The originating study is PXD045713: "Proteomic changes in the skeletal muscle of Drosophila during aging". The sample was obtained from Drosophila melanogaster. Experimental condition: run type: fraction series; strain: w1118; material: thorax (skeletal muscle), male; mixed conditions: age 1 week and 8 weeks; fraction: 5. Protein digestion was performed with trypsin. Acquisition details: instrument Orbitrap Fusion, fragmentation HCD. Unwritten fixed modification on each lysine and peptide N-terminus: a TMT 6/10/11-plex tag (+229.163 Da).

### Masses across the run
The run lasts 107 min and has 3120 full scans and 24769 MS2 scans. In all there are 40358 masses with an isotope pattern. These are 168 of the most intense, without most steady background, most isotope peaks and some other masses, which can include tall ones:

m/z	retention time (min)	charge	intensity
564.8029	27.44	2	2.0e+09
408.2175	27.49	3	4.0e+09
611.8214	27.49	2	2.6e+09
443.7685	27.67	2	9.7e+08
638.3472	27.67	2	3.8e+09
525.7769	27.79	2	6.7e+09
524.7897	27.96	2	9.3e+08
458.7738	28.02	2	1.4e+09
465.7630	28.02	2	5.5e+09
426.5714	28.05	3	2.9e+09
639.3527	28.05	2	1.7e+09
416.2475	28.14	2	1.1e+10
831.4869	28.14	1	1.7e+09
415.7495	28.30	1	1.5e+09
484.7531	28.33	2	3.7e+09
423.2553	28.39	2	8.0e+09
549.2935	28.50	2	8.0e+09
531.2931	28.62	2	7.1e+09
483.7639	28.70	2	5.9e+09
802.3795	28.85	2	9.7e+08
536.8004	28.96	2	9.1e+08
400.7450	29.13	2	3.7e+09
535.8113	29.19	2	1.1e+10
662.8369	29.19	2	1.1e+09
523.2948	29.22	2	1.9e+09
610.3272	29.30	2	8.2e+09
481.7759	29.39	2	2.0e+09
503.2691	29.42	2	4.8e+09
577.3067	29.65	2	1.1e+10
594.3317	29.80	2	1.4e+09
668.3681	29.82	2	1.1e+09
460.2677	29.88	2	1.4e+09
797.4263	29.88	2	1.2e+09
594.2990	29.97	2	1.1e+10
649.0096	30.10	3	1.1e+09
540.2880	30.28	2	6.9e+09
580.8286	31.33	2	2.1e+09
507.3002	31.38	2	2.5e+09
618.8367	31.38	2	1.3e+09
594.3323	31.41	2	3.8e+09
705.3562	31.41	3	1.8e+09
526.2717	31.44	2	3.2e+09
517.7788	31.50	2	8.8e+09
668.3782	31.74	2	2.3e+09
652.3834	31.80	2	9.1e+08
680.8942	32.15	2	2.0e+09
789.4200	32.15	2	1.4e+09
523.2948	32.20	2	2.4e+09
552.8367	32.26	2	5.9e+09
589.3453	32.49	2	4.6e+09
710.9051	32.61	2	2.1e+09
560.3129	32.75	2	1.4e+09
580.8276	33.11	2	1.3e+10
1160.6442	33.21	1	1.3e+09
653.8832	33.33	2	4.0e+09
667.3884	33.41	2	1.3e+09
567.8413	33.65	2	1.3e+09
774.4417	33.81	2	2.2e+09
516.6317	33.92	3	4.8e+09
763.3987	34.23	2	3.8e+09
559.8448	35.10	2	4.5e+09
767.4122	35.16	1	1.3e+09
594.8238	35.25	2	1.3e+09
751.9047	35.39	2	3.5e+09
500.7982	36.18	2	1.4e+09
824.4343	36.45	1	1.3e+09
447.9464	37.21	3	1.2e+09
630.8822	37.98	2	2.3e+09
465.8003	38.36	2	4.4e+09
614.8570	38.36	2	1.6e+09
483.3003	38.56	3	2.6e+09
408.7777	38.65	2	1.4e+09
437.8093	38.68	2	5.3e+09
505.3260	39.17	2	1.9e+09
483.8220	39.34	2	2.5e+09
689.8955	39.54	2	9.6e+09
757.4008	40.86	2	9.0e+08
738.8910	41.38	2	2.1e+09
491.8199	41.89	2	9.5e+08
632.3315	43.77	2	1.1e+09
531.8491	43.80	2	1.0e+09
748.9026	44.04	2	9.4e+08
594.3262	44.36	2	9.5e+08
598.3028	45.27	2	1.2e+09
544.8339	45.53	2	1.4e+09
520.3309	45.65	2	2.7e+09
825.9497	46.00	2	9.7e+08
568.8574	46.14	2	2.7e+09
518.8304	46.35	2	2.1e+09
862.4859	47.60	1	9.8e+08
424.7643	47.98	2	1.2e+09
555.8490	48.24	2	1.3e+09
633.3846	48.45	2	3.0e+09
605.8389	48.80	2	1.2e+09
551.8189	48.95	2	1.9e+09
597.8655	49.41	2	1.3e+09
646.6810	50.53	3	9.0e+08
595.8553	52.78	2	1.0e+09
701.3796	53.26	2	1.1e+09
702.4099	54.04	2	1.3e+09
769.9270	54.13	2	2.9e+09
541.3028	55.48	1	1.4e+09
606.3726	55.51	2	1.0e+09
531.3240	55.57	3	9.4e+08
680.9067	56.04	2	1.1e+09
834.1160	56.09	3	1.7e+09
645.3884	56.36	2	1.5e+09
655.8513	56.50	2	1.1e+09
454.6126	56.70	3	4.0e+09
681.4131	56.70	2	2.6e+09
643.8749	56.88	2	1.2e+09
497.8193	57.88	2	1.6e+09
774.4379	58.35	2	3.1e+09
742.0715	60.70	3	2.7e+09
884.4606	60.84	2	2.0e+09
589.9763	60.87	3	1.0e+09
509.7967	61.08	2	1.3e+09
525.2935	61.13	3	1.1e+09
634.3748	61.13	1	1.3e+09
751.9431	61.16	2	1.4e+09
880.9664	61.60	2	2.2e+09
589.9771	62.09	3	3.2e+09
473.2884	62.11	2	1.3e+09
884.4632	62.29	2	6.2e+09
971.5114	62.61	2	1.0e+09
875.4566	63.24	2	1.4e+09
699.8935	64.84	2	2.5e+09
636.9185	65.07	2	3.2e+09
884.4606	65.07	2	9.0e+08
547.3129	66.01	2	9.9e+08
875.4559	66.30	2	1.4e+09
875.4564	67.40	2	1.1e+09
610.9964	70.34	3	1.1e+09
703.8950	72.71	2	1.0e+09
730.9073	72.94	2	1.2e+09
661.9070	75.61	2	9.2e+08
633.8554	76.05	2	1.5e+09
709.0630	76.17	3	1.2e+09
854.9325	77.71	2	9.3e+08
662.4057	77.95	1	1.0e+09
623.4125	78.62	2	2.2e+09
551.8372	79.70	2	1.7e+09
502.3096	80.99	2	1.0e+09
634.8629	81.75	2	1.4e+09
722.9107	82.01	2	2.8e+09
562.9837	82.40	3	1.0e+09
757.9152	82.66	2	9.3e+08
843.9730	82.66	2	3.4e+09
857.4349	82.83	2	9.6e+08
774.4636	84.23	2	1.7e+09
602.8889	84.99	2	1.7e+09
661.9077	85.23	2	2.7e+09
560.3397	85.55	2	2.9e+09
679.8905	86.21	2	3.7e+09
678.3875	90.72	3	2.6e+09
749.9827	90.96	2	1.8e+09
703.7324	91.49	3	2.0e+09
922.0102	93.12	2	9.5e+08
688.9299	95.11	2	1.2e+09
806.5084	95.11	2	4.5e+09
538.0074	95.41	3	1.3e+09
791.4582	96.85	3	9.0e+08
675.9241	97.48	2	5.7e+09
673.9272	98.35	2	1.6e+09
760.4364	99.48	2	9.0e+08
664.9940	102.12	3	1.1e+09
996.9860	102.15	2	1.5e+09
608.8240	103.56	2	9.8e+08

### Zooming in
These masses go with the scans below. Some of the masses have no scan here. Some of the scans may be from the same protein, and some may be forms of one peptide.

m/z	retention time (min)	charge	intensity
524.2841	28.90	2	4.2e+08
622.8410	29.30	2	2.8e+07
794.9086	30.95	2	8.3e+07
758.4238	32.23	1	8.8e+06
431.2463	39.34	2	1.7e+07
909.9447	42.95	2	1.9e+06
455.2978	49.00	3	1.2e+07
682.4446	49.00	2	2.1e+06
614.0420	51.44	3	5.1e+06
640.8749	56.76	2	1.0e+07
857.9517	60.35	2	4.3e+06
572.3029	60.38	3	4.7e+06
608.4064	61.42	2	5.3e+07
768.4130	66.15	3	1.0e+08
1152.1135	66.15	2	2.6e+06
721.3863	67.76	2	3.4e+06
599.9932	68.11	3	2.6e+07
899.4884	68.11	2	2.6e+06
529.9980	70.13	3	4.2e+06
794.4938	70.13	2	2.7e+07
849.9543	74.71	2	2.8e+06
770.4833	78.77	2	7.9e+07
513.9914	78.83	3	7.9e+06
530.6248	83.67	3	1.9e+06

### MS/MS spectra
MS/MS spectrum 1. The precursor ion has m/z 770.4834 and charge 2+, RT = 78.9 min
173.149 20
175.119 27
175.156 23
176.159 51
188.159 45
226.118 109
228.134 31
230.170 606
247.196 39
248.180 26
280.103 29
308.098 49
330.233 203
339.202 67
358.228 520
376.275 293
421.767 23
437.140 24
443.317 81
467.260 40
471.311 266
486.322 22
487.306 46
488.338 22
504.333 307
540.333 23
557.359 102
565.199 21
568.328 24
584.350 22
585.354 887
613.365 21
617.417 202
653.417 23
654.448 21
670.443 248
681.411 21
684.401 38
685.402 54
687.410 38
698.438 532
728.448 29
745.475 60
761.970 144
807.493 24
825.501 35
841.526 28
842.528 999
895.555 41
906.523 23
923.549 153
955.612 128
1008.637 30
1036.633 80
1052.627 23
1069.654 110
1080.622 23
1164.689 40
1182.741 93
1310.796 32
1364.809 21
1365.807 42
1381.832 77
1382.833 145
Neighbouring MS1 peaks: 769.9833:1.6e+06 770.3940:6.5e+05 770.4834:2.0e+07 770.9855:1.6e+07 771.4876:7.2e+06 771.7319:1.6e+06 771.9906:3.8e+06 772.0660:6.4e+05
Ions assigned: {"y_5": 842.528, "b_3": 585.354, "cleaved tag": 230.170, "b_4": 698.438, "b_1": 358.228, "y_2": 504.333, "y_1": 376.275, "b_2": 471.311, "a_4": 670.443, "a_1": 330.233, "y_3": 617.417, "b_6": 923.549, "parent-NH3++": 761.970, "y_6": 955.612, "y_7": 1069.654, "internal PQ": 226.118, "a_3": 557.359, "y_8": 1182.741, "a_2": 443.317, "b_7": 1036.633, "internal LPQ": 339.202, "y_4": 745.475, "y_2-NH3": 487.306, "a_6": 895.555, "b_8": 1164.689, "internal PQIQ": 467.260, "y_5-NH3": 825.501, "internal LN": 228.134, "a_7": 1008.637, "y_4-NH3": 728.448, "b_3-NH3": 568.328, "y_5++": 421.767, "b_6-NH3": 906.523, "y_7-NH3": 1052.627, "y_2-H2O": 486.322, "b_4-NH3": 681.411}
Possible peptides:
* QLNLPQIQK | 0.99
Source protein: RH72336p (Vps2, Q9VBI3)

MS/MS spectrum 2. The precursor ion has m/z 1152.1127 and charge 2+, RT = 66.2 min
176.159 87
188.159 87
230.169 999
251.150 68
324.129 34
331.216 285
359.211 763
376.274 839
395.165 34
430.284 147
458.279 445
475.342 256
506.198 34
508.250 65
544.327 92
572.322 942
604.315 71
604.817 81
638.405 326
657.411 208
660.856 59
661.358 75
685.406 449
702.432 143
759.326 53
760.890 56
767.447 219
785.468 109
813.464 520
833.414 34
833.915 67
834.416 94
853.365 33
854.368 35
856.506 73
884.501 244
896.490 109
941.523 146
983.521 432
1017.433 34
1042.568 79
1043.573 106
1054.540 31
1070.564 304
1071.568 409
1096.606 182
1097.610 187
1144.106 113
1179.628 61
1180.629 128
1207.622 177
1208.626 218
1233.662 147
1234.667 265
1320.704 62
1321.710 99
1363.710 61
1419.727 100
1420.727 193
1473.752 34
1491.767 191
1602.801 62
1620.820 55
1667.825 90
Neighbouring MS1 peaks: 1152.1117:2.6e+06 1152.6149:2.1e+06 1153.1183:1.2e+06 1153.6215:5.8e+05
Ions assigned: {"cleaved tag": 230.169, "b_3": 572.322, "y_1": 376.274, "b_1": 359.211, "b_5": 813.464, "b_4": 685.406, "b_2": 458.279, "y_6": 983.521, "y_3": 638.405, "b_8": 1070.564, "a_1": 331.216, "y_2": 475.342, "b_6": 884.501, "y_4": 767.447, "b_9 M+1": 1208.626, "a_4": 657.411, "y_7 M+1": 1097.610, "y_7": 1096.606, "b_9": 1207.622, "y_8": 1233.662, "a_2": 430.284, "b_7": 941.523, "y_5": 896.490, "a_5": 785.468, "y_10": 1419.727, "b_10 M+1": 1321.710, "b_13++ M+2": 834.416, "a_3": 544.327, "b_9++ M+1": 604.817, "a_8": 1042.568, "b_10++ M+1": 661.358, "a_6": 856.506, "b_9++": 604.315, "internal HL": 251.150, "b_13++ M+1": 833.915, "b_10": 1320.704, "a_9": 1179.628, "b_10++": 660.856, "b_13++": 833.414, "internal GEH": 324.129, "internal AGEH": 395.165}
Possible peptides:
* EVNLQAGEHLSEEYVK | 0.99
Source protein: GH14654p (GstE1, Q7KK90)

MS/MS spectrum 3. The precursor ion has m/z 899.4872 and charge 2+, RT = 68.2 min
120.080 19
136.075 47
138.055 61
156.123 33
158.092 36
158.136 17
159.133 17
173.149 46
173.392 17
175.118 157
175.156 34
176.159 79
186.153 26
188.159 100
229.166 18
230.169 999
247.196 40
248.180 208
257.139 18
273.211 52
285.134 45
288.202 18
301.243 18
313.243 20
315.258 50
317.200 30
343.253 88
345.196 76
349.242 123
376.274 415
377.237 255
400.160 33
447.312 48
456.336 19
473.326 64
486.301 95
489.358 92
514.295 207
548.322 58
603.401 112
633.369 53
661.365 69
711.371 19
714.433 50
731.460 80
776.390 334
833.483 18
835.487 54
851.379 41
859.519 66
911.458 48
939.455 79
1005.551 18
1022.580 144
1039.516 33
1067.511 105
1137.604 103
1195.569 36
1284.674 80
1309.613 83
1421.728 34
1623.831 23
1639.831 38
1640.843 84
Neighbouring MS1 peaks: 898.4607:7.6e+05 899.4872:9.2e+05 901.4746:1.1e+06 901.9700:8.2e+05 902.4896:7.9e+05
Ions assigned: {"cleaved tag": 230.169, "y_1": 376.274, "b_4": 776.390, "b_1": 377.237, "b_2": 514.295, "y_6": 1022.580, "a_1": 349.242, "y_3": 603.401, "b_6": 1067.511, "y_7": 1137.604, "a_2": 486.301, "y_2": 489.358, "b_8": 1309.613, "y_8": 1284.674, "y_4": 731.460, "b_5": 939.455, "b_3": 661.365, "y_5": 859.519, "a_3": 633.369, "y_4-NH3": 714.433, "a_5": 911.458, "Imm-Y": 136.075, "internal HF": 285.134, "b_7": 1195.569, "y_9": 1421.728, "a_6": 1039.516, "internal HFD": 400.160, "Imm-F": 120.080, "y_9++": 711.371, "internal HF-CO": 257.139, "y_6-NH3": 1005.551}
Possible peptides:
* FHFDYQQNLK | 0.99
Source protein: Serine protease inhibitor 27A (Spn27A, Q9V3N1)

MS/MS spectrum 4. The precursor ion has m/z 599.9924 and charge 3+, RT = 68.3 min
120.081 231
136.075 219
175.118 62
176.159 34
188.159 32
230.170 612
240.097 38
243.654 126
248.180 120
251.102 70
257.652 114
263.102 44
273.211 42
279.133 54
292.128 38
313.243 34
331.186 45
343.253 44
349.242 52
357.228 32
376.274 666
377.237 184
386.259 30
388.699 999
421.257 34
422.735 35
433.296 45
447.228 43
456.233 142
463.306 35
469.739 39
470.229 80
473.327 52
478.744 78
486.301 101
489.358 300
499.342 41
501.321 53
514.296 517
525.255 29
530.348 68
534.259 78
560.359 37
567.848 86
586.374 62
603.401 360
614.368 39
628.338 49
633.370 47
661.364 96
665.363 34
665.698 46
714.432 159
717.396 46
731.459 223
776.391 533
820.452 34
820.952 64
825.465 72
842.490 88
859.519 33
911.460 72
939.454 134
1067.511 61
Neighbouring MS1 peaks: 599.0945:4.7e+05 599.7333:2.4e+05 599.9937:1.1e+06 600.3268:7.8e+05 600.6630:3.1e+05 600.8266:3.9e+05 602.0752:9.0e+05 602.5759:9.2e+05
The same neutral mass as scan 3, at another charge and at about the same time. Shared peaks include that scan's b_4, b_5, b_6, y_1, y_2, y_3, y_4 and y_5.
Ions assigned: {"b_4++": 388.699, "y_1": 376.274, "cleaved tag": 230.170, "b_4": 776.391, "b_2": 514.296, "y_3": 603.401, "y_2": 489.358, "Imm-F": 120.081, "y_4": 731.459, "Imm-Y": 136.075, "b_1": 377.237, "y_4-NH3": 714.432, "b_5": 939.454, "b_2++": 257.652, "a_2": 486.301, "b_3": 661.364, "y_5-NH3": 842.490, "b_5++": 470.229, "b_6++": 534.259, "a_5": 911.460, "y_3-NH3": 586.374, "b_6": 1067.511, "a_1": 349.242, "a_3": 633.370, "b_3++": 331.186, "internal FD": 263.102, "internal YQ": 292.128, "y_5": 859.519, "b_6-H2O++": 525.255}
Possible peptides:
* FHFDYQQNLK | 0.99
Source protein: Serine protease inhibitor 27A (Spn27A, Q9V3N1)

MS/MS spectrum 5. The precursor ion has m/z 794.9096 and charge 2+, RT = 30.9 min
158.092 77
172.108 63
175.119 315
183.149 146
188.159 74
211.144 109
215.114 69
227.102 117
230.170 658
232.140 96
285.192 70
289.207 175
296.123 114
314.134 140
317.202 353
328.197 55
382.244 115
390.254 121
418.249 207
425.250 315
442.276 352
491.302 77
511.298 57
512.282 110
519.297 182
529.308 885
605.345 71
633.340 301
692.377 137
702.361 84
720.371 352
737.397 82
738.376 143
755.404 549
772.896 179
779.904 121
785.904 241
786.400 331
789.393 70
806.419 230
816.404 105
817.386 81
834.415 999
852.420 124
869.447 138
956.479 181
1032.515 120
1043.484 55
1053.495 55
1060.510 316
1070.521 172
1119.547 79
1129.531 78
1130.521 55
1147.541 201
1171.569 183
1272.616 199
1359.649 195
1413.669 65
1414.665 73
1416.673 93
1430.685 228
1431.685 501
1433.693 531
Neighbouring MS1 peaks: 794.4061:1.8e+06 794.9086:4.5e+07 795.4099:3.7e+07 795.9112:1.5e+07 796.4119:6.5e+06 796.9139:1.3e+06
Ions assigned: {"b_6": 834.415, "y_5": 529.308, "cleaved tag": 230.170, "y_7": 755.404, "b_1": 317.202, "b_5": 720.371, "y_4": 442.276, "parent-NH3++": 786.400, "b_8": 1060.510, "y_1": 175.119, "y_4-NH3": 425.250, "b_4": 633.340, "parent-H2O++": 785.904, "a_6": 806.419, "b_2": 418.249, "b_9": 1147.541, "y_12": 1272.616, "y_11": 1171.569, "b_3": 519.297, "y_9": 956.479, "a_1": 289.207, "y_10": 1070.521, "internal PL-CO": 183.149, "y_7-NH3": 738.376, "internal PES": 314.134, "y_8": 869.447, "a_5": 692.377, "y_8-NH3": 852.420, "a_2": 390.254, "a_8": 1032.515, "internal PE": 227.102, "internal PES-H2O": 296.123, "y_5-NH3": 512.282, "internal PL": 211.144, "b_6-H2O": 816.404, "y_2": 232.140, "b_5-H2O": 702.361, "y_7-H2O": 737.397, "b_6-NH3": 817.386, "a_9": 1119.547, "b_9-H2O": 1129.531, "a_3": 491.302, "y_1-NH3": 158.092, "a_4": 605.345, "y_2-NH3": 215.114, "y_5-H2O": 511.298, "y_10-NH3": 1053.495, "b_9-NH3": 1130.521, "y_3-NH3": 328.197, "b_8-NH3": 1043.484}
Possible peptides:
* STTNSNPESPLGR | 0.99
Source protein: Uncharacterized protein, isoform B (Dmel\CG2269, A1Z847)

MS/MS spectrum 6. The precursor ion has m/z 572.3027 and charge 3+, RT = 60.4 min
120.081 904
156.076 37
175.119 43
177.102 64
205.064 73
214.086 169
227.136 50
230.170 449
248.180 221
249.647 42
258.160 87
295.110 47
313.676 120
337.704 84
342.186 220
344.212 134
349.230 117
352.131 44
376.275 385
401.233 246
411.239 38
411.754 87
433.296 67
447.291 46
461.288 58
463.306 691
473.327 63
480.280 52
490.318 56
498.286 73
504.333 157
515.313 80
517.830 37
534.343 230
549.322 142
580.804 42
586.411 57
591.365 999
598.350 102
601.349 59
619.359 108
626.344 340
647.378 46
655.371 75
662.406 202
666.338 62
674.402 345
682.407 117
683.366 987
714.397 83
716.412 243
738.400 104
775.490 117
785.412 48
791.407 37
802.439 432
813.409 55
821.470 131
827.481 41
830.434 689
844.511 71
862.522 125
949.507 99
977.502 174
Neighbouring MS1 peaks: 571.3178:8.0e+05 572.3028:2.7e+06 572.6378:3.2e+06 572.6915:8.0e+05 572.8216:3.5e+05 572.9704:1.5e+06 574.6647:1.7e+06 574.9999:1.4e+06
Ions assigned: {"y_4": 591.365, "b_5": 683.366, "Imm-F": 120.081, "y_2": 463.306, "b_6": 830.434, "cleaved tag": 230.170, "a_6": 802.439, "y_1": 376.275, "y_5-CH4SO": 674.402, "b_4": 626.344, "b_2": 401.233, "y_3": 534.343, "b_7": 977.502, "b_1": 344.212, "y_6-CH4SO": 821.470, "y_5": 738.400, "a_4": 598.350, "a_7": 949.507, "a_5": 655.371, "b_3": 498.286, "internal M(+15.99)G": 205.064, "b_5-NH3": 666.338, "b_6-NH3": 813.409, "b_3-H2O": 480.280, "internal FM(+15.99)": 295.110, "internal FM(+15.99)G": 352.131}
Possible peptides:
* NGPQGFFM(+15.99)GASK | 0.99
Source protein: Putative fatty acyl-CoA reductase CG8306 (CG8306, Q960W6)

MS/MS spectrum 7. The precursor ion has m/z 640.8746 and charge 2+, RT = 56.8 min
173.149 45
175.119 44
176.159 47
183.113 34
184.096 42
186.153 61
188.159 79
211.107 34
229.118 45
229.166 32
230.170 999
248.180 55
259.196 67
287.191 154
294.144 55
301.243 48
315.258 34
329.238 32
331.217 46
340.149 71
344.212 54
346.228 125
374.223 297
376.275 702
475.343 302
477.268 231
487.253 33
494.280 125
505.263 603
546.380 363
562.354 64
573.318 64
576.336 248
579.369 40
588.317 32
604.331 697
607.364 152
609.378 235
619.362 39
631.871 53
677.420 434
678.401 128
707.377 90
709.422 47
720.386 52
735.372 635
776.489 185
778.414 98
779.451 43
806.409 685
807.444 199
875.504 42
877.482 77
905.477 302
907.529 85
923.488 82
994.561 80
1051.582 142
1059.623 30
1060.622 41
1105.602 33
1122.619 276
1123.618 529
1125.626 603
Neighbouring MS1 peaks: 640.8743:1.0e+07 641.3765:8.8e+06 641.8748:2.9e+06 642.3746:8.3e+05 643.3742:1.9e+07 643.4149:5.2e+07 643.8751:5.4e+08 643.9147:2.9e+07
Ions assigned: {"cleaved tag": 230.170, "y_1": 376.275, "b_4": 604.331, "b_6": 806.409, "b_5": 735.372, "b_3": 505.263, "y_4": 677.420, "y_3": 546.380, "y_2": 475.343, "b_7": 905.477, "b_2": 374.223, "a_4": 576.336, "a_3": 477.268, "y_5": 776.489, "b_1": 287.191, "a_2": 346.228, "a_6": 778.414, "a_5": 707.377, "y_6": 907.529, "y_7": 994.561, "a_7": 877.482, "a_1": 259.196, "parent-H2O++": 631.871, "b_3-H2O": 487.253}
Possible peptides:
* GSMVMAVK | 0.99
Source protein: MIP14068p (CheA7a-RA, C9QNX0)

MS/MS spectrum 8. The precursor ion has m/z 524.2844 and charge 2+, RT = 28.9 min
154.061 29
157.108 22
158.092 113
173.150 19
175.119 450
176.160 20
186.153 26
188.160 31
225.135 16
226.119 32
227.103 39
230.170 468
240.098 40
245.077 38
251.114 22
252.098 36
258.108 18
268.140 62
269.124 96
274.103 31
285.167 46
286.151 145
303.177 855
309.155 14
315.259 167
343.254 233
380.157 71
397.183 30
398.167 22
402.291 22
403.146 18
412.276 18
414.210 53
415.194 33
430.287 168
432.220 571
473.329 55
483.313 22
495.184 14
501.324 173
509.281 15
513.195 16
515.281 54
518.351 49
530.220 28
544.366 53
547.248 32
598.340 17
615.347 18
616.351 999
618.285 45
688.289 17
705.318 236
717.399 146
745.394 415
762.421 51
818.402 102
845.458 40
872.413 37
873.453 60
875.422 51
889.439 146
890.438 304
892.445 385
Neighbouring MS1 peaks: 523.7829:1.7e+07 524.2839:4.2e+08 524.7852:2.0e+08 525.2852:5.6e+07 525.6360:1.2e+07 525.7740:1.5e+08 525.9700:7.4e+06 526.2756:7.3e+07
Ions assigned: {"b_4": 616.351, "y_2": 303.177, "y_3": 432.220, "cleaved tag": 230.170, "y_1": 175.119, "b_5": 745.394, "y_6": 705.318, "b_1": 343.254, "b_3": 501.324, "b_2": 430.287, "a_1": 315.259, "a_5": 717.399, "y_2-NH3": 286.151, "y_1-NH3": 158.092, "b_6": 873.453, "a_3": 473.329, "parent-H2O++": 515.281, "y_3-H2O": 414.210, "y_2-H2O": 285.167, "y_5": 618.285, "internal EQ-H2O": 240.098, "a_6": 845.458, "internal DE": 245.077, "y_3-NH3": 415.194, "y_4": 547.248, "internal SAD": 274.103, "y_4-NH3": 530.220, "b_3-H2O": 483.313, "a_2": 402.291, "y_1-H2O": 157.108, "internal SADE": 403.146, "internal EQ": 258.108, "b_2-H2O": 412.276, "b_4-H2O": 598.340, "y_6-NH3": 688.289}
Possible peptides:
* LSADEQR | 0.99
Source protein: Uncharacterized protein (Dmel\CG15386, Q9VQ88)

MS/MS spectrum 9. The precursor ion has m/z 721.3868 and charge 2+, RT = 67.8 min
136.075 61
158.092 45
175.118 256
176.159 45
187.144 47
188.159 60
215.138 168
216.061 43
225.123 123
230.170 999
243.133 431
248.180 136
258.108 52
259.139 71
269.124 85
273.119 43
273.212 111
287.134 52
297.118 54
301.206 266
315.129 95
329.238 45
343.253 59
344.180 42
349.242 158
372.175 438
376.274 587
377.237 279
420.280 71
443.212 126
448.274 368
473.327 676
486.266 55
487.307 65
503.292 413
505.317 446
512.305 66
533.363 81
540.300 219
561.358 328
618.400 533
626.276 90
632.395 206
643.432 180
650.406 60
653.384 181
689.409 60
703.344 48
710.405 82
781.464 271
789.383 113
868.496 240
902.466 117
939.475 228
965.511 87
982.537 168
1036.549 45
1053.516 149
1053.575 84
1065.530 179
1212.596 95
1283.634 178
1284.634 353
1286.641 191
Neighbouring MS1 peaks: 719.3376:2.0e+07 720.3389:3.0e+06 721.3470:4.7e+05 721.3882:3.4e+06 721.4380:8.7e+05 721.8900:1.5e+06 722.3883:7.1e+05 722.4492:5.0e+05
Ions assigned: {"cleaved tag": 230.170, "y_4": 503.292, "b_1": 377.237, "y_1": 175.118, "b_6": 939.475, "b_2": 540.300, "b_3": 653.384, "y_9": 1065.530, "a_1": 349.242, "b_7": 1053.516, "y_8": 902.466, "y_7": 789.383, "b_4": 710.405, "y_2-NH3": 259.139, "a_2": 512.305, "Imm-Y": 136.075, "y_4-NH3": 486.266, "y_1-NH3": 158.092}
Possible peptides:
* FYLGNDNLTR | 0.99
Source protein: Hpr1 (Hpr1, Q9VNI8)

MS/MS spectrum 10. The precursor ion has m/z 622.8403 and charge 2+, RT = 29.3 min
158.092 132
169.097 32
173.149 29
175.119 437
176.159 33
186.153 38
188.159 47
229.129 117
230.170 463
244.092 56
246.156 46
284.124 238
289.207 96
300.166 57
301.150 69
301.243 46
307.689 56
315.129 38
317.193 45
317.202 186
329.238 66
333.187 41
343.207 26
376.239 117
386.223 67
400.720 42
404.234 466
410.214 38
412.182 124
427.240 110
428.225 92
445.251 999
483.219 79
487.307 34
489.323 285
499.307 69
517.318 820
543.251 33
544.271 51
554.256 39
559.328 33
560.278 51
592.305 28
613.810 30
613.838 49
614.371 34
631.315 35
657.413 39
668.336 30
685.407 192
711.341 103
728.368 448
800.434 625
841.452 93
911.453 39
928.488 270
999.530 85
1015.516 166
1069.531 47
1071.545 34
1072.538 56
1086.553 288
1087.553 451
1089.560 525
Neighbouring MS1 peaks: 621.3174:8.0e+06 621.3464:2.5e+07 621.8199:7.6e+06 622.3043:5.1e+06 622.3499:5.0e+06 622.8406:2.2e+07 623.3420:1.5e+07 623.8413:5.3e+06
Ions assigned: {"y_4": 445.251, "b_3": 517.318, "b_6": 800.434, "b_2": 404.234, "cleaved tag": 230.170, "y_7": 728.368, "y_1": 175.119, "a_3": 489.323, "b_7": 928.488, "internal PAD": 284.124, "b_5": 685.407, "b_1": 317.202, "y_1-NH3": 158.092, "internal PADQ": 412.182, "y_2-NH3": 229.129, "a_2": 376.239, "y_4-H2O": 427.240, "y_7-NH3": 711.341, "a_1": 289.207, "y_8": 841.452, "y_4-NH3": 428.225, "b_8": 999.530, "internal PADQA": 483.219, "b_3-H2O": 499.307, "b_2-H2O": 386.223, "y_3-NH3": 300.166, "internal DQ": 244.092, "y_5": 560.278, "parent-H2O++": 613.838, "y_2": 246.156, "y_3": 317.193, "a_5": 657.413, "internal PADQAA": 554.256, "internal ADQ": 315.129, "y_6": 631.315, "b_4": 614.371, "y_5-NH3": 543.251, "internal PA": 169.097}
Possible peptides:
* SSLPADQAAR | 0.99
Source protein: GH01837p (FOHSDR, Q9VDC0)

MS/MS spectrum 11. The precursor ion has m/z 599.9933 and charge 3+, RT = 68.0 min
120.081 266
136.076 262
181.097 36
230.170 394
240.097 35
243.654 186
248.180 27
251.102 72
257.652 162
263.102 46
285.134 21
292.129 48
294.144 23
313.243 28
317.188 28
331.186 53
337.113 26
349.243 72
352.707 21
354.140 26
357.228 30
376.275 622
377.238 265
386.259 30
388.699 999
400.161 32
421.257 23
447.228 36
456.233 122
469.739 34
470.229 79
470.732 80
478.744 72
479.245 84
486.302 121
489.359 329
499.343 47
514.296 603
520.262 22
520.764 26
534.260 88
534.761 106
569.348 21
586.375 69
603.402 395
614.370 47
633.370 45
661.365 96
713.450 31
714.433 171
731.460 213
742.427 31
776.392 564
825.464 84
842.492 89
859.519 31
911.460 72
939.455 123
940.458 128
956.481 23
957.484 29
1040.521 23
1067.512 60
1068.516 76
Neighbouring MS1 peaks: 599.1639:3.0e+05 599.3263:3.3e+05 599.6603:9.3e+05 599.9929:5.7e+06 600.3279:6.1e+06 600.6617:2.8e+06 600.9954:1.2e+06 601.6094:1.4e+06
Same neutral mass as scan 3, in a different charge state and at about the same time. Shared peaks include scan 3's b_4, b_5, b_6, y_1, y_2, y_3, y_4 and y_5.
Ions assigned: {"b_4++": 388.699, "y_1": 376.275, "b_2": 514.296, "b_4": 776.392, "y_3": 603.402, "cleaved tag": 230.170, "y_2": 489.359, "Imm-F": 120.081, "b_1": 377.238, "Imm-Y": 136.076, "y_4": 731.460, "y_4-NH3": 714.433, "b_2++": 257.652, "b_5 M+1": 940.458, "b_5": 939.455, "a_2": 486.302, "b_6++ M+1": 534.761, "b_3": 661.365, "y_5-NH3": 842.492, "b_6++": 534.260, "b_5++ M+1": 470.732, "b_5++": 470.229, "b_6 M+1": 1068.516, "a_5": 911.460, "a_1": 349.243, "y_3-NH3": 586.375, "b_6": 1067.512, "b_3++": 331.186, "internal YQ": 292.129, "internal FD": 263.102, "a_3": 633.370, "internal HFD": 400.161, "y_5": 859.519, "y_4-H2O": 713.450, "internal HF": 285.134}
Possible peptides:
* FHFDYQQNLK | 0.99
Source protein: Serine protease inhibitor 27A (Spn27A, Q9V3N1)

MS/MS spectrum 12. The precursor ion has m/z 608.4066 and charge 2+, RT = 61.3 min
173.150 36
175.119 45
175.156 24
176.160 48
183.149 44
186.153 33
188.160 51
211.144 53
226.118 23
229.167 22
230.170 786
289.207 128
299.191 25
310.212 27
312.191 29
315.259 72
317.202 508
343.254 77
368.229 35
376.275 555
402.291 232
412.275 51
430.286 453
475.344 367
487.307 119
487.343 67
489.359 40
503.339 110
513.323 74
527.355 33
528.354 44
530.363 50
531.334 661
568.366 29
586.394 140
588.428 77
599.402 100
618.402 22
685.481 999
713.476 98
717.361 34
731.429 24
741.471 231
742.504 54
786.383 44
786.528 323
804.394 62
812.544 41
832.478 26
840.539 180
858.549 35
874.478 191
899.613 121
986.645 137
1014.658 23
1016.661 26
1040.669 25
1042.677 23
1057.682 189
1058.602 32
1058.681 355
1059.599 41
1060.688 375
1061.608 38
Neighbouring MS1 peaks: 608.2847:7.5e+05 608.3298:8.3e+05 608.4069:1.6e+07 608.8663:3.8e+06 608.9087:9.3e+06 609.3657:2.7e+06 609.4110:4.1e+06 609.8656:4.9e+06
Ions assigned: {"y_4": 685.481, "cleaved tag": 230.170, "b_3": 531.334, "y_1": 376.275, "b_1": 317.202, "b_2": 430.286, "y_2": 475.344, "y_5": 786.528, "a_2": 402.291, "b_5": 741.471, "b_6": 840.539, "a_1": 289.207, "y_6": 899.613, "a_3": 503.339, "parent-H2O++": 599.402, "a_5": 713.476, "y_3": 588.428, "b_3-H2O": 513.323, "internal PI": 211.144, "b_2-H2O": 412.275, "internal PI-CO": 183.149, "a_6": 812.544, "internal ITP": 312.191, "internal PIV": 310.212}
Possible peptides:
* SITPIVK | 0.99
Source protein: Eukaryotic initiation factor 4A-III (CG7483, Q9VHS8)

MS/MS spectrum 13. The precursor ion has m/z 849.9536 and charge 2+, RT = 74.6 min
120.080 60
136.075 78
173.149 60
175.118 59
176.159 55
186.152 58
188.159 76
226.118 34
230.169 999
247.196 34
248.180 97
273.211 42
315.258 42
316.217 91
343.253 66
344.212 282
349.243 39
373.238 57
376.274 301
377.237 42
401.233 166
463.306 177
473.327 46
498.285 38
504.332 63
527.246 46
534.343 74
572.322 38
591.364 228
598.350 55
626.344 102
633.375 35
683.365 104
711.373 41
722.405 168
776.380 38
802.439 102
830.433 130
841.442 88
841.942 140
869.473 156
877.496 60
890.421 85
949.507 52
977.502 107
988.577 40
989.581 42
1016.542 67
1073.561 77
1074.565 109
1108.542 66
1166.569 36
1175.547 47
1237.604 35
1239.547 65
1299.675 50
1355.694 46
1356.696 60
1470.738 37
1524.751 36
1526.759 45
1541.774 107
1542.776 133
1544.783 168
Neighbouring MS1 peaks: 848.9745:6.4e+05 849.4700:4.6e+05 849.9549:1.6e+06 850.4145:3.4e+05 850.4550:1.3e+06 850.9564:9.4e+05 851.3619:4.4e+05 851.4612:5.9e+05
Compared with scan 6, the neutral mass is about 15.99 Da lighter. The peaks in common include that scan's b_4, b_5, b_6, b_7, y_1, y_2, y_3 and y_4. Moved by the same mass: scan 6's y_5 to 722.405.
Ions assigned: {"cleaved tag": 230.169, "y_1": 376.274, "b_1": 344.212, "y_4": 591.364, "y_2": 463.306, "y_5": 722.405, "b_2": 401.233, "y_6": 869.473, "parent-NH3++ M+1": 841.942, "b_6": 830.433, "b_7": 977.502, "b_5": 683.365, "b_4": 626.344, "a_6": 802.439, "a_1": 316.217, "parent-NH3++": 841.442, "y_8": 1073.561, "y_3": 534.343, "y_7": 1016.542, "b_8": 1108.542, "y_11 M+1": 1356.696, "Imm-F": 120.080, "a_2": 373.238, "a_4": 598.350, "a_7": 949.507, "y_11": 1355.694, "b_3": 498.285, "internal PQ": 226.118}
Possible peptides:
* NGPQGFFMGASK | 0.99
Source protein: Putative fatty acyl-CoA reductase CG8306 (CG8306, Q960W6)

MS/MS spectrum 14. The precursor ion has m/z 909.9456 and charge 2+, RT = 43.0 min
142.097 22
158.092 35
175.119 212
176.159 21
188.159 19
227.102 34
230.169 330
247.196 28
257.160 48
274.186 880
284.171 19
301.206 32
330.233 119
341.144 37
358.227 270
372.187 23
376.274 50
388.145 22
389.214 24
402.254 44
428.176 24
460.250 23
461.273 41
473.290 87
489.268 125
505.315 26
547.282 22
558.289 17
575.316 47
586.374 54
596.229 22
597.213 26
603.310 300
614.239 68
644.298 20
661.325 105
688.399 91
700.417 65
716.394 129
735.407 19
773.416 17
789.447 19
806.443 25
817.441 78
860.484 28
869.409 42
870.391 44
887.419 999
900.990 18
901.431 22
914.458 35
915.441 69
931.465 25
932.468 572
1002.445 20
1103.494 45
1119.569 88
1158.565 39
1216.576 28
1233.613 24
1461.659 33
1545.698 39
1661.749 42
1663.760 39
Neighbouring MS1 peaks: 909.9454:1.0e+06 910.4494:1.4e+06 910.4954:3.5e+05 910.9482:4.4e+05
Ions assigned: {"y_8": 887.419, "y_2": 274.186, "b_6": 932.468, "cleaved tag": 230.169, "b_3": 603.310, "b_1": 358.227, "y_1": 175.119, "b_4": 716.394, "b_2": 489.268, "a_1": 330.233, "y_6": 661.325, "a_4": 688.399, "b_5": 817.441, "b_6-NH3": 915.441, "internal PENSAD": 614.239, "y_2-NH3": 257.160, "a_3": 575.316, "y_10": 1103.494, "y_8-NH3": 870.391, "y_8-H2O": 869.409, "a_2": 461.273, "b_8": 1158.565, "b_12": 1545.698, "internal PEN": 341.144, "y_1-NH3": 158.092, "b_6-H2O": 914.458, "internal PE": 227.102, "y_13": 1461.659, "y_11": 1216.576, "y_3": 389.214, "internal PENS": 428.176, "y_3-NH3": 372.187, "y_4": 460.250, "internal NSAD": 388.145, "y_5": 547.282, "parent-NH3++": 901.431, "y_6-NH3": 644.298, "y_9": 1002.445, "a_5": 789.447}
Possible peptides:
* QMNITDPENSADVR | 0.99
Source protein: GH01837p (FOHSDR, Q9VDC0)

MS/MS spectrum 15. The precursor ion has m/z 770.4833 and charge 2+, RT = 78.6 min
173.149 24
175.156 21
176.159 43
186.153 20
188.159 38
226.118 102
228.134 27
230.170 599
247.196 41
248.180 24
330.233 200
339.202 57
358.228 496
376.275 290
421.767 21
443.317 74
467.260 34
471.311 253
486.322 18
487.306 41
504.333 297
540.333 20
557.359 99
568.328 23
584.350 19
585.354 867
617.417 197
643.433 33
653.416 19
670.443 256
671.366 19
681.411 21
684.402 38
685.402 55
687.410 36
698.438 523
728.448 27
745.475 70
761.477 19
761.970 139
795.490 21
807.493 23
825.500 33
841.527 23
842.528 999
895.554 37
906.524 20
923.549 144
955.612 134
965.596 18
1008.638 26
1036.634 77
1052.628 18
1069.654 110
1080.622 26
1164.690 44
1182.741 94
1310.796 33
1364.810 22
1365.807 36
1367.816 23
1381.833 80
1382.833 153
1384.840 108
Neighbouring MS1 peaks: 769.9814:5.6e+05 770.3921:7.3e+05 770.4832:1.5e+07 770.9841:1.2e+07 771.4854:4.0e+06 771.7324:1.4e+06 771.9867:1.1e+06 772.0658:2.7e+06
The same precursor as scan 1 and at about the same time. The peaks in common include that scan's y_2, y_3, y_4, y_5, y_5++, y_6, y_7 and y_8.
Ions assigned: {"y_5": 842.528, "b_3": 585.354, "cleaved tag": 230.170, "b_4": 698.438, "b_1": 358.228, "y_2": 504.333, "y_1": 376.275, "a_4": 670.443, "b_2": 471.311, "a_1": 330.233, "y_3": 617.417, "b_6": 923.549, "parent-NH3++": 761.970, "y_6": 955.612, "y_7": 1069.654, "internal PQ": 226.118, "a_3": 557.359, "y_8": 1182.741, "b_7": 1036.634, "a_2": 443.317, "y_4": 745.475, "internal LPQ": 339.202, "b_8": 1164.690, "y_2-NH3": 487.306, "a_6": 895.554, "internal PQIQ": 467.260, "y_5-NH3": 825.500, "internal LN": 228.134, "y_4-NH3": 728.448, "a_7": 1008.638, "b_3-NH3": 568.328, "b_5": 795.490, "b_4-NH3": 681.411, "y_5++": 421.767, "b_6-NH3": 906.524, "parent-H2O++": 761.477, "y_2-H2O": 486.322, "y_7-NH3": 1052.628}
Possible peptides:
* QLNLPQIQK | 0.99
Source protein: RH72336p (Vps2, Q9VBI3)

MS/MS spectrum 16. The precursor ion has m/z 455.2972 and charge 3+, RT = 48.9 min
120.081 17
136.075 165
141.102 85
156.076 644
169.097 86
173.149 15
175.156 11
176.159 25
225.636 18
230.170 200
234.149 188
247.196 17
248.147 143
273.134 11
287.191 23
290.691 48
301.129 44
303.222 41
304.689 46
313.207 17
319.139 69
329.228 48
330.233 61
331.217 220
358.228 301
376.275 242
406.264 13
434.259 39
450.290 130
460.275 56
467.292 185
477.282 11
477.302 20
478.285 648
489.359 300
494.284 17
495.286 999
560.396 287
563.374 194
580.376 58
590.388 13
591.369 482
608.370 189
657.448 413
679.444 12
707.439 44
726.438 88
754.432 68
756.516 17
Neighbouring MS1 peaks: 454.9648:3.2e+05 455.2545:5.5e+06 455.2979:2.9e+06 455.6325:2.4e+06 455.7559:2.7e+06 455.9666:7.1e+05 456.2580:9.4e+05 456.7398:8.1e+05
Ions assigned: {"b_2": 495.286, "y_4": 657.448, "b_1": 358.228, "y_2": 489.359, "y_3": 560.396, "y_1": 376.275, "cleaved tag": 230.170, "b_3": 608.370, "a_2": 467.292, "b_2++": 248.147, "internal PA": 169.097, "internal PA-CO": 141.102, "a_1": 330.233, "a_3": 580.376, "y_4++": 329.228, "b_3++": 304.689, "b_4": 707.439, "y_5": 756.516, "a_4": 679.444}
Possible peptides:
* QHIVPALK | 0.99
Source protein: Torsin-like protein (Torsin, O77277)

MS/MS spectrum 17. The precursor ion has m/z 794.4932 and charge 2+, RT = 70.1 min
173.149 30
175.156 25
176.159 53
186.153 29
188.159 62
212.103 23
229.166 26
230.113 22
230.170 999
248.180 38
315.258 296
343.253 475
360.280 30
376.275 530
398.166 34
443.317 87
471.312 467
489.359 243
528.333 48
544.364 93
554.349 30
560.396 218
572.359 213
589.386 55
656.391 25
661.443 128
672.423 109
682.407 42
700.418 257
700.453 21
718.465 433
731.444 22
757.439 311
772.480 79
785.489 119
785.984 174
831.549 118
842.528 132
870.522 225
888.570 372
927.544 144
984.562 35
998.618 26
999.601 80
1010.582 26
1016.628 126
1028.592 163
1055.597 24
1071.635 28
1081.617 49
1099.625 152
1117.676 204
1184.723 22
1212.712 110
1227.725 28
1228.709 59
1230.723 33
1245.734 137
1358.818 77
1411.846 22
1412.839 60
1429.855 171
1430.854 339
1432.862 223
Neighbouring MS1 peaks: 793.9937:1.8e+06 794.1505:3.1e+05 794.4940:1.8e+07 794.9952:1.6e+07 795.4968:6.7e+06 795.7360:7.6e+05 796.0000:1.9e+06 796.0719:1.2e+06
Ions assigned: {"cleaved tag": 230.170, "y_1": 376.275, "b_1": 343.253, "b_2": 471.312, "y_5": 718.465, "y_7": 888.570, "b_5": 757.439, "a_1": 315.258, "b_4": 700.418, "y_2": 489.359, "b_6": 870.522, "y_3": 560.396, "b_3": 572.359, "y_9": 1117.676, "parent-NH3++": 785.984, "b_8": 1028.592, "b_9": 1099.625, "b_7": 927.544, "y_10": 1245.734, "a_6": 842.528, "y_4": 661.443, "y_8": 1016.628, "parent-H2O++": 785.489, "y_6": 831.549, "b_10": 1212.712, "a_4": 672.423, "a_3": 544.364, "a_2": 443.317, "y_8-NH3": 999.601, "y_10-NH3": 1228.709, "b_9-H2O": 1081.617, "b_4-H2O": 682.407, "b_3-H2O": 554.349, "a_9": 1071.635, "y_10-H2O": 1227.725, "b_8-H2O": 1010.582, "y_8-H2O": 998.618, "internal QT-H2O": 212.103, "a_10": 1184.723, "internal QT": 230.113, "y_5-H2O": 700.453}
Possible peptides:
* LQTQGLGTALK | 0.99
Source protein: Ero1-like protein (Ero1L, Q9V3A6)

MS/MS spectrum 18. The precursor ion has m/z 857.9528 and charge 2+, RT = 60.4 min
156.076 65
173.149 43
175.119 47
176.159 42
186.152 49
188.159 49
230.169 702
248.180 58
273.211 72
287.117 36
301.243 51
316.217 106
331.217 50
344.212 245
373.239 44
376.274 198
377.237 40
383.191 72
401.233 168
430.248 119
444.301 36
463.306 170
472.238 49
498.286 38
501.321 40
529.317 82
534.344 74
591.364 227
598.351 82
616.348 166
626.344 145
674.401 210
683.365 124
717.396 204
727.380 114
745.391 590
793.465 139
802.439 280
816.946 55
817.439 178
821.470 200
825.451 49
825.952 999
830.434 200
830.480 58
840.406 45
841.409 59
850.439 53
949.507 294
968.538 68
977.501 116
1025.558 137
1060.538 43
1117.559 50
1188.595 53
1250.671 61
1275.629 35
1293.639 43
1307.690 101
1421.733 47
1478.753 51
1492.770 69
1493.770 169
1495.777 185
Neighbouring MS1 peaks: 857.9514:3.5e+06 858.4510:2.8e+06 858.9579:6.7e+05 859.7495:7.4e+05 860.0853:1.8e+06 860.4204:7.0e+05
The same neutral mass as scan 6, at another charge and at about the same time. Recurring here: that scan's b_4, b_5, b_6, b_7, y_1, y_2, y_3 and y_4.
Ions assigned: {"parent-CH4SO++": 825.952, "cleaved tag": 230.169, "a_7": 949.507, "a_6": 802.439, "b_1": 344.212, "y_4": 591.364, "y_5-CH4SO": 674.401, "b_6": 830.434, "y_6-CH4SO": 821.470, "y_1": 376.274, "y_2": 463.306, "b_2": 401.233, "b_4": 626.344, "y_8-CH4SO": 1025.558, "b_5": 683.365, "b_7": 977.501, "a_1": 316.217, "y_11-CH4SO": 1307.690, "a_4": 598.351, "y_3": 534.344, "y_7-CH4SO": 968.538, "y_10-CH4SO": 1250.671, "b_10-CH4SO": 1188.595, "b_9-CH4SO": 1117.559, "a_2": 373.239, "b_8-CH4SO": 1060.538, "b_3": 498.286, "b_11-CH4SO": 1275.629}
Possible peptides:
* NGPQGFFM(+15.99)GASK | 0.99
Source protein: Putative fatty acyl-CoA reductase CG8306 (CG8306, Q960W6)

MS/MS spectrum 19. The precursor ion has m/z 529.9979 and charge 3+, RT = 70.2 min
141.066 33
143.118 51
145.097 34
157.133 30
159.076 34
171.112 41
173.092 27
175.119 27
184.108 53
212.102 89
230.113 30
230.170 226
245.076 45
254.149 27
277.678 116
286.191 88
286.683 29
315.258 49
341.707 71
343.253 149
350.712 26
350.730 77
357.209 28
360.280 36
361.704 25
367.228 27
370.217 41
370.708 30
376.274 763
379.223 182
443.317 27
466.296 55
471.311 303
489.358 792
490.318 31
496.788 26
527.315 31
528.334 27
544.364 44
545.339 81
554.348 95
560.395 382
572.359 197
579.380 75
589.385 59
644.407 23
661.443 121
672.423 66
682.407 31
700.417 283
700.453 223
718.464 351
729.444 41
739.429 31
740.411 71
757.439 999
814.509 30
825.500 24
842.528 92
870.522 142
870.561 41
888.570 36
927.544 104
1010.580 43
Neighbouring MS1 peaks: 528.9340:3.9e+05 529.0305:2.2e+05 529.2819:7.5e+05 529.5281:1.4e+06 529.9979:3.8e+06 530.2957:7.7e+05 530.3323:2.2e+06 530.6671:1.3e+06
Same neutral mass as scan 17, in a different charge state and at about the same time. Recurring here: scan 17's b_6, b_7, y_1, y_2, y_3, y_4, y_5 and y_7.
Ions assigned: {"b_5": 757.439, "y_2": 489.358, "y_1": 376.274, "y_3": 560.395, "y_5": 718.464, "b_2": 471.311, "b_4": 700.417, "cleaved tag": 230.170, "y_5-H2O": 700.453, "b_3": 572.359, "b_1": 343.253, "b_6": 870.522, "y_4": 661.443, "b_7": 927.544, "b_3-H2O": 554.348, "a_6": 842.528, "internal QT-H2O": 212.102, "y_5-H2O++": 350.730, "b_5-NH3": 740.411, "a_4": 672.423, "internal GL-CO": 143.118, "a_1": 315.258, "a_3": 544.364, "b_8-H2O": 1010.580, "a_5": 729.444, "internal GL": 171.112, "y_7-H2O": 870.561, "y_7": 888.570, "internal TA-CO": 145.097, "internal GT": 159.076, "internal GT-H2O": 141.066, "b_5-H2O": 739.429, "b_4-H2O": 682.407, "internal QT": 230.113, "a_2": 443.317, "internal TA": 173.092}
Possible peptides:
* LQTQGLGTALK | 0.99
Source protein: Ero1-like protein (Ero1L, Q9V3A6)

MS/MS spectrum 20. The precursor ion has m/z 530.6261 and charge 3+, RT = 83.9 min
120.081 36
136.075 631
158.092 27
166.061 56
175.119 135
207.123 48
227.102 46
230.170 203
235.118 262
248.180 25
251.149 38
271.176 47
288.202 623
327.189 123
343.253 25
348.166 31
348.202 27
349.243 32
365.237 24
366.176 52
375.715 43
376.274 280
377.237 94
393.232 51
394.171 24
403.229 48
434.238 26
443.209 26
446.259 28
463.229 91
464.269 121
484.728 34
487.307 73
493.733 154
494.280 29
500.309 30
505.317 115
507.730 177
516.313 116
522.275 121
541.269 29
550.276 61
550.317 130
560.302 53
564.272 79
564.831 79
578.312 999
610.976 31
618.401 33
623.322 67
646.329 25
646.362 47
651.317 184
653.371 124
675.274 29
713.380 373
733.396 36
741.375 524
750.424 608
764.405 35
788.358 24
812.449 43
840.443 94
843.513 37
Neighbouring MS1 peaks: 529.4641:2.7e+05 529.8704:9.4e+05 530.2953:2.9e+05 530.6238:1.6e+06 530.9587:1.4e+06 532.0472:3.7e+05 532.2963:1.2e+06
Ions assigned: {"b_3": 578.312, "Imm-Y": 136.075, "y_2": 288.202, "y_6": 750.424, "b_4": 741.375, "a_4": 713.380, "internal PH": 235.118, "cleaved tag": 230.170, "y_1": 175.119, "a_3": 550.317, "y_5": 653.371, "y_5++": 327.189, "b_2": 464.269, "y_4": 516.313, "b_1": 377.237, "b_5": 840.443, "internal PHLD": 463.229, "b_3-H2O": 560.302, "internal HLD": 366.176, "internal PH-CO": 207.123, "y_3": 403.229, "y_2-NH3": 271.176, "a_5": 812.449, "y_6++": 375.715, "internal HL": 251.149, "Imm-F": 120.081, "y_6-NH3": 733.396, "a_1": 349.243, "b_2-H2O": 446.259, "y_1-NH3": 158.092, "internal PHL": 348.202}
Possible peptides:
* FSNYVPHLDLR | 0.99
Source protein: Ero1-like protein (Ero1L, Q9V3A6)

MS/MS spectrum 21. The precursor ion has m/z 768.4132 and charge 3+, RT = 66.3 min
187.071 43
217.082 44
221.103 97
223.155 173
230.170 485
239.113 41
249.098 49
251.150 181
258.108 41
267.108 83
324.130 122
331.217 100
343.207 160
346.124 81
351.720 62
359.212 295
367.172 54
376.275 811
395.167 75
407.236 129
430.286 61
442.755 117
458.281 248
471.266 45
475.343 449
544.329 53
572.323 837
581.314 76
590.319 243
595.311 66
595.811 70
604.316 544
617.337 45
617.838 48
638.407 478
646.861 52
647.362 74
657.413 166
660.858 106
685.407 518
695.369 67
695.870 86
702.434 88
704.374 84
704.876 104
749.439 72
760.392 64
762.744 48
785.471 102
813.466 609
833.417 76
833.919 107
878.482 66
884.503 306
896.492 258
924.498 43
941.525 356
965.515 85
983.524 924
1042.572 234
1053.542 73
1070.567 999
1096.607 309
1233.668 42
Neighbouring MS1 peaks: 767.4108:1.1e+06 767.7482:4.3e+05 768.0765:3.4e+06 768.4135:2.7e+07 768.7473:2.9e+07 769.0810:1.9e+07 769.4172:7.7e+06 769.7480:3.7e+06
Same neutral mass as scan 2, in a different charge state and at about the same time. Shared peaks include scan 2's b_13++, y_1, y_2, y_3, y_5, y_6, y_7 and y_8.
Ions assigned: {"b_8": 1070.567, "y_6": 983.524, "b_3": 572.323, "y_1": 376.275, "b_5": 813.466, "b_9++": 604.316, "b_4": 685.407, "cleaved tag": 230.170, "y_3": 638.407, "y_2": 475.343, "b_7": 941.525, "y_7": 1096.607, "b_6": 884.503, "b_1": 359.212, "y_5": 896.492, "b_2": 458.281, "a_8": 1042.572, "internal HL": 251.150, "internal HL-CO": 223.155, "a_4": 657.413, "internal GEH": 324.130, "b_13++ M+1": 833.919, "b_10++": 660.858, "b_11++ M+1": 704.876, "a_5": 785.471, "a_1": 331.217, "b_11-H2O++ M+1": 695.870, "y_6-H2O": 965.515, "b_11++": 704.374, "internal EH": 267.108, "internal SEE": 346.124, "b_13++": 833.417, "internal AGEH": 395.167, "b_8-NH3": 1053.542, "y_4-H2O": 749.439, "b_9-H2O++ M+1": 595.811, "b_11-H2O++": 695.369, "y_5-H2O": 878.482, "b_9-H2O++": 595.311, "a_2": 430.286, "a_3": 544.329, "internal EH-H2O": 249.098, "y_8++ M+1": 617.838, "parent-NH3+++": 762.744, "y_8++": 617.337, "internal SE": 217.082, "internal GE": 187.071, "b_7-NH3": 924.498, "y_8": 1233.668, "internal EH-CO": 239.113, "internal AGE": 258.108}
Possible peptides:
* EVNLQAGEHLSEEYVK | 0.99
Source protein: GH14654p (GstE1, Q7KK90)

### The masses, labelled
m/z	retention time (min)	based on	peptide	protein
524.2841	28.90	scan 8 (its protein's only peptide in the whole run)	LSADEQR	Uncharacterized protein (Q9VQ88) (rests on one peptide)
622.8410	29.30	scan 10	SSLPADQAAR	FOHSDR
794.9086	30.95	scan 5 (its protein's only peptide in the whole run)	STTNSNPESPLGR	Uncharacterized protein, isoform B (A1Z847) (rests on one peptide)
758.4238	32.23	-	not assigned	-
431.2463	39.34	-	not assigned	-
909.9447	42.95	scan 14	QMNITDPENSADVR	FOHSDR
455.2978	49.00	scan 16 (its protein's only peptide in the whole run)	QHIVPALK	Torsin (rests on one peptide)
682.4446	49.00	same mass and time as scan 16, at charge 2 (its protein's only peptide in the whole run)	QHIVPALK	Torsin (rests on one peptide)
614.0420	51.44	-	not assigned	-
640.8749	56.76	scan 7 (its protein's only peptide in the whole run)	GSMVMAVK	CheA7a-RA (rests on one peptide)
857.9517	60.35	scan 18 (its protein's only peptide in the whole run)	NGPQGFFM(+15.99)GASK	CG8306 (rests on one peptide)
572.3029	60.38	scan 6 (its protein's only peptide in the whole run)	NGPQGFFM(+15.99)GASK	CG8306 (rests on one peptide)
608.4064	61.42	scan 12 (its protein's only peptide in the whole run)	SITPIVK	CG7483 (rests on one peptide)
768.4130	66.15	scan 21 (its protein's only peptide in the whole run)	EVNLQAGEHLSEEYVK	GstE1 (rests on one peptide)
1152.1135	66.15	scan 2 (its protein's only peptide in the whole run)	EVNLQAGEHLSEEYVK	GstE1 (rests on one peptide)
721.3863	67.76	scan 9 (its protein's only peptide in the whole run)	FYLGNDNLTR	Hpr1 (rests on one peptide)
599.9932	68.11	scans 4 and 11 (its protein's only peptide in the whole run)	FHFDYQQNLK	Spn27A (rests on one peptide)
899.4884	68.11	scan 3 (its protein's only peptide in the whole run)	FHFDYQQNLK	Spn27A (rests on one peptide)
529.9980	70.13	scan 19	LQTQGLGTALK	Ero1L
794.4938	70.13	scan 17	LQTQGLGTALK	Ero1L
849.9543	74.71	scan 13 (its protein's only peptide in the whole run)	NGPQGFFMGASK	CG8306 (rests on one peptide)
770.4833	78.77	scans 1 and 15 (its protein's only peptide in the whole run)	QLNLPQIQK	Vps2 (rests on one peptide)
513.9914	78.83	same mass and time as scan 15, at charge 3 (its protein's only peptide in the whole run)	QLNLPQIQK	Vps2 (rests on one peptide)
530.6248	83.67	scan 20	FSNYVPHLDLR	Ero1L

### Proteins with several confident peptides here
- Scans 10 and 14: 2 peptides of GH01837p (FOHSDR, Q9VDC0). These scans cover residues 48-57 and 97-110 of its 250 residues.
- Scans 17, 19 and 20: 2 peptides of Ero1-like protein (Ero1L, Q9V3A6). These scans cover residues 238-248 and 414-424 of its 483 residues.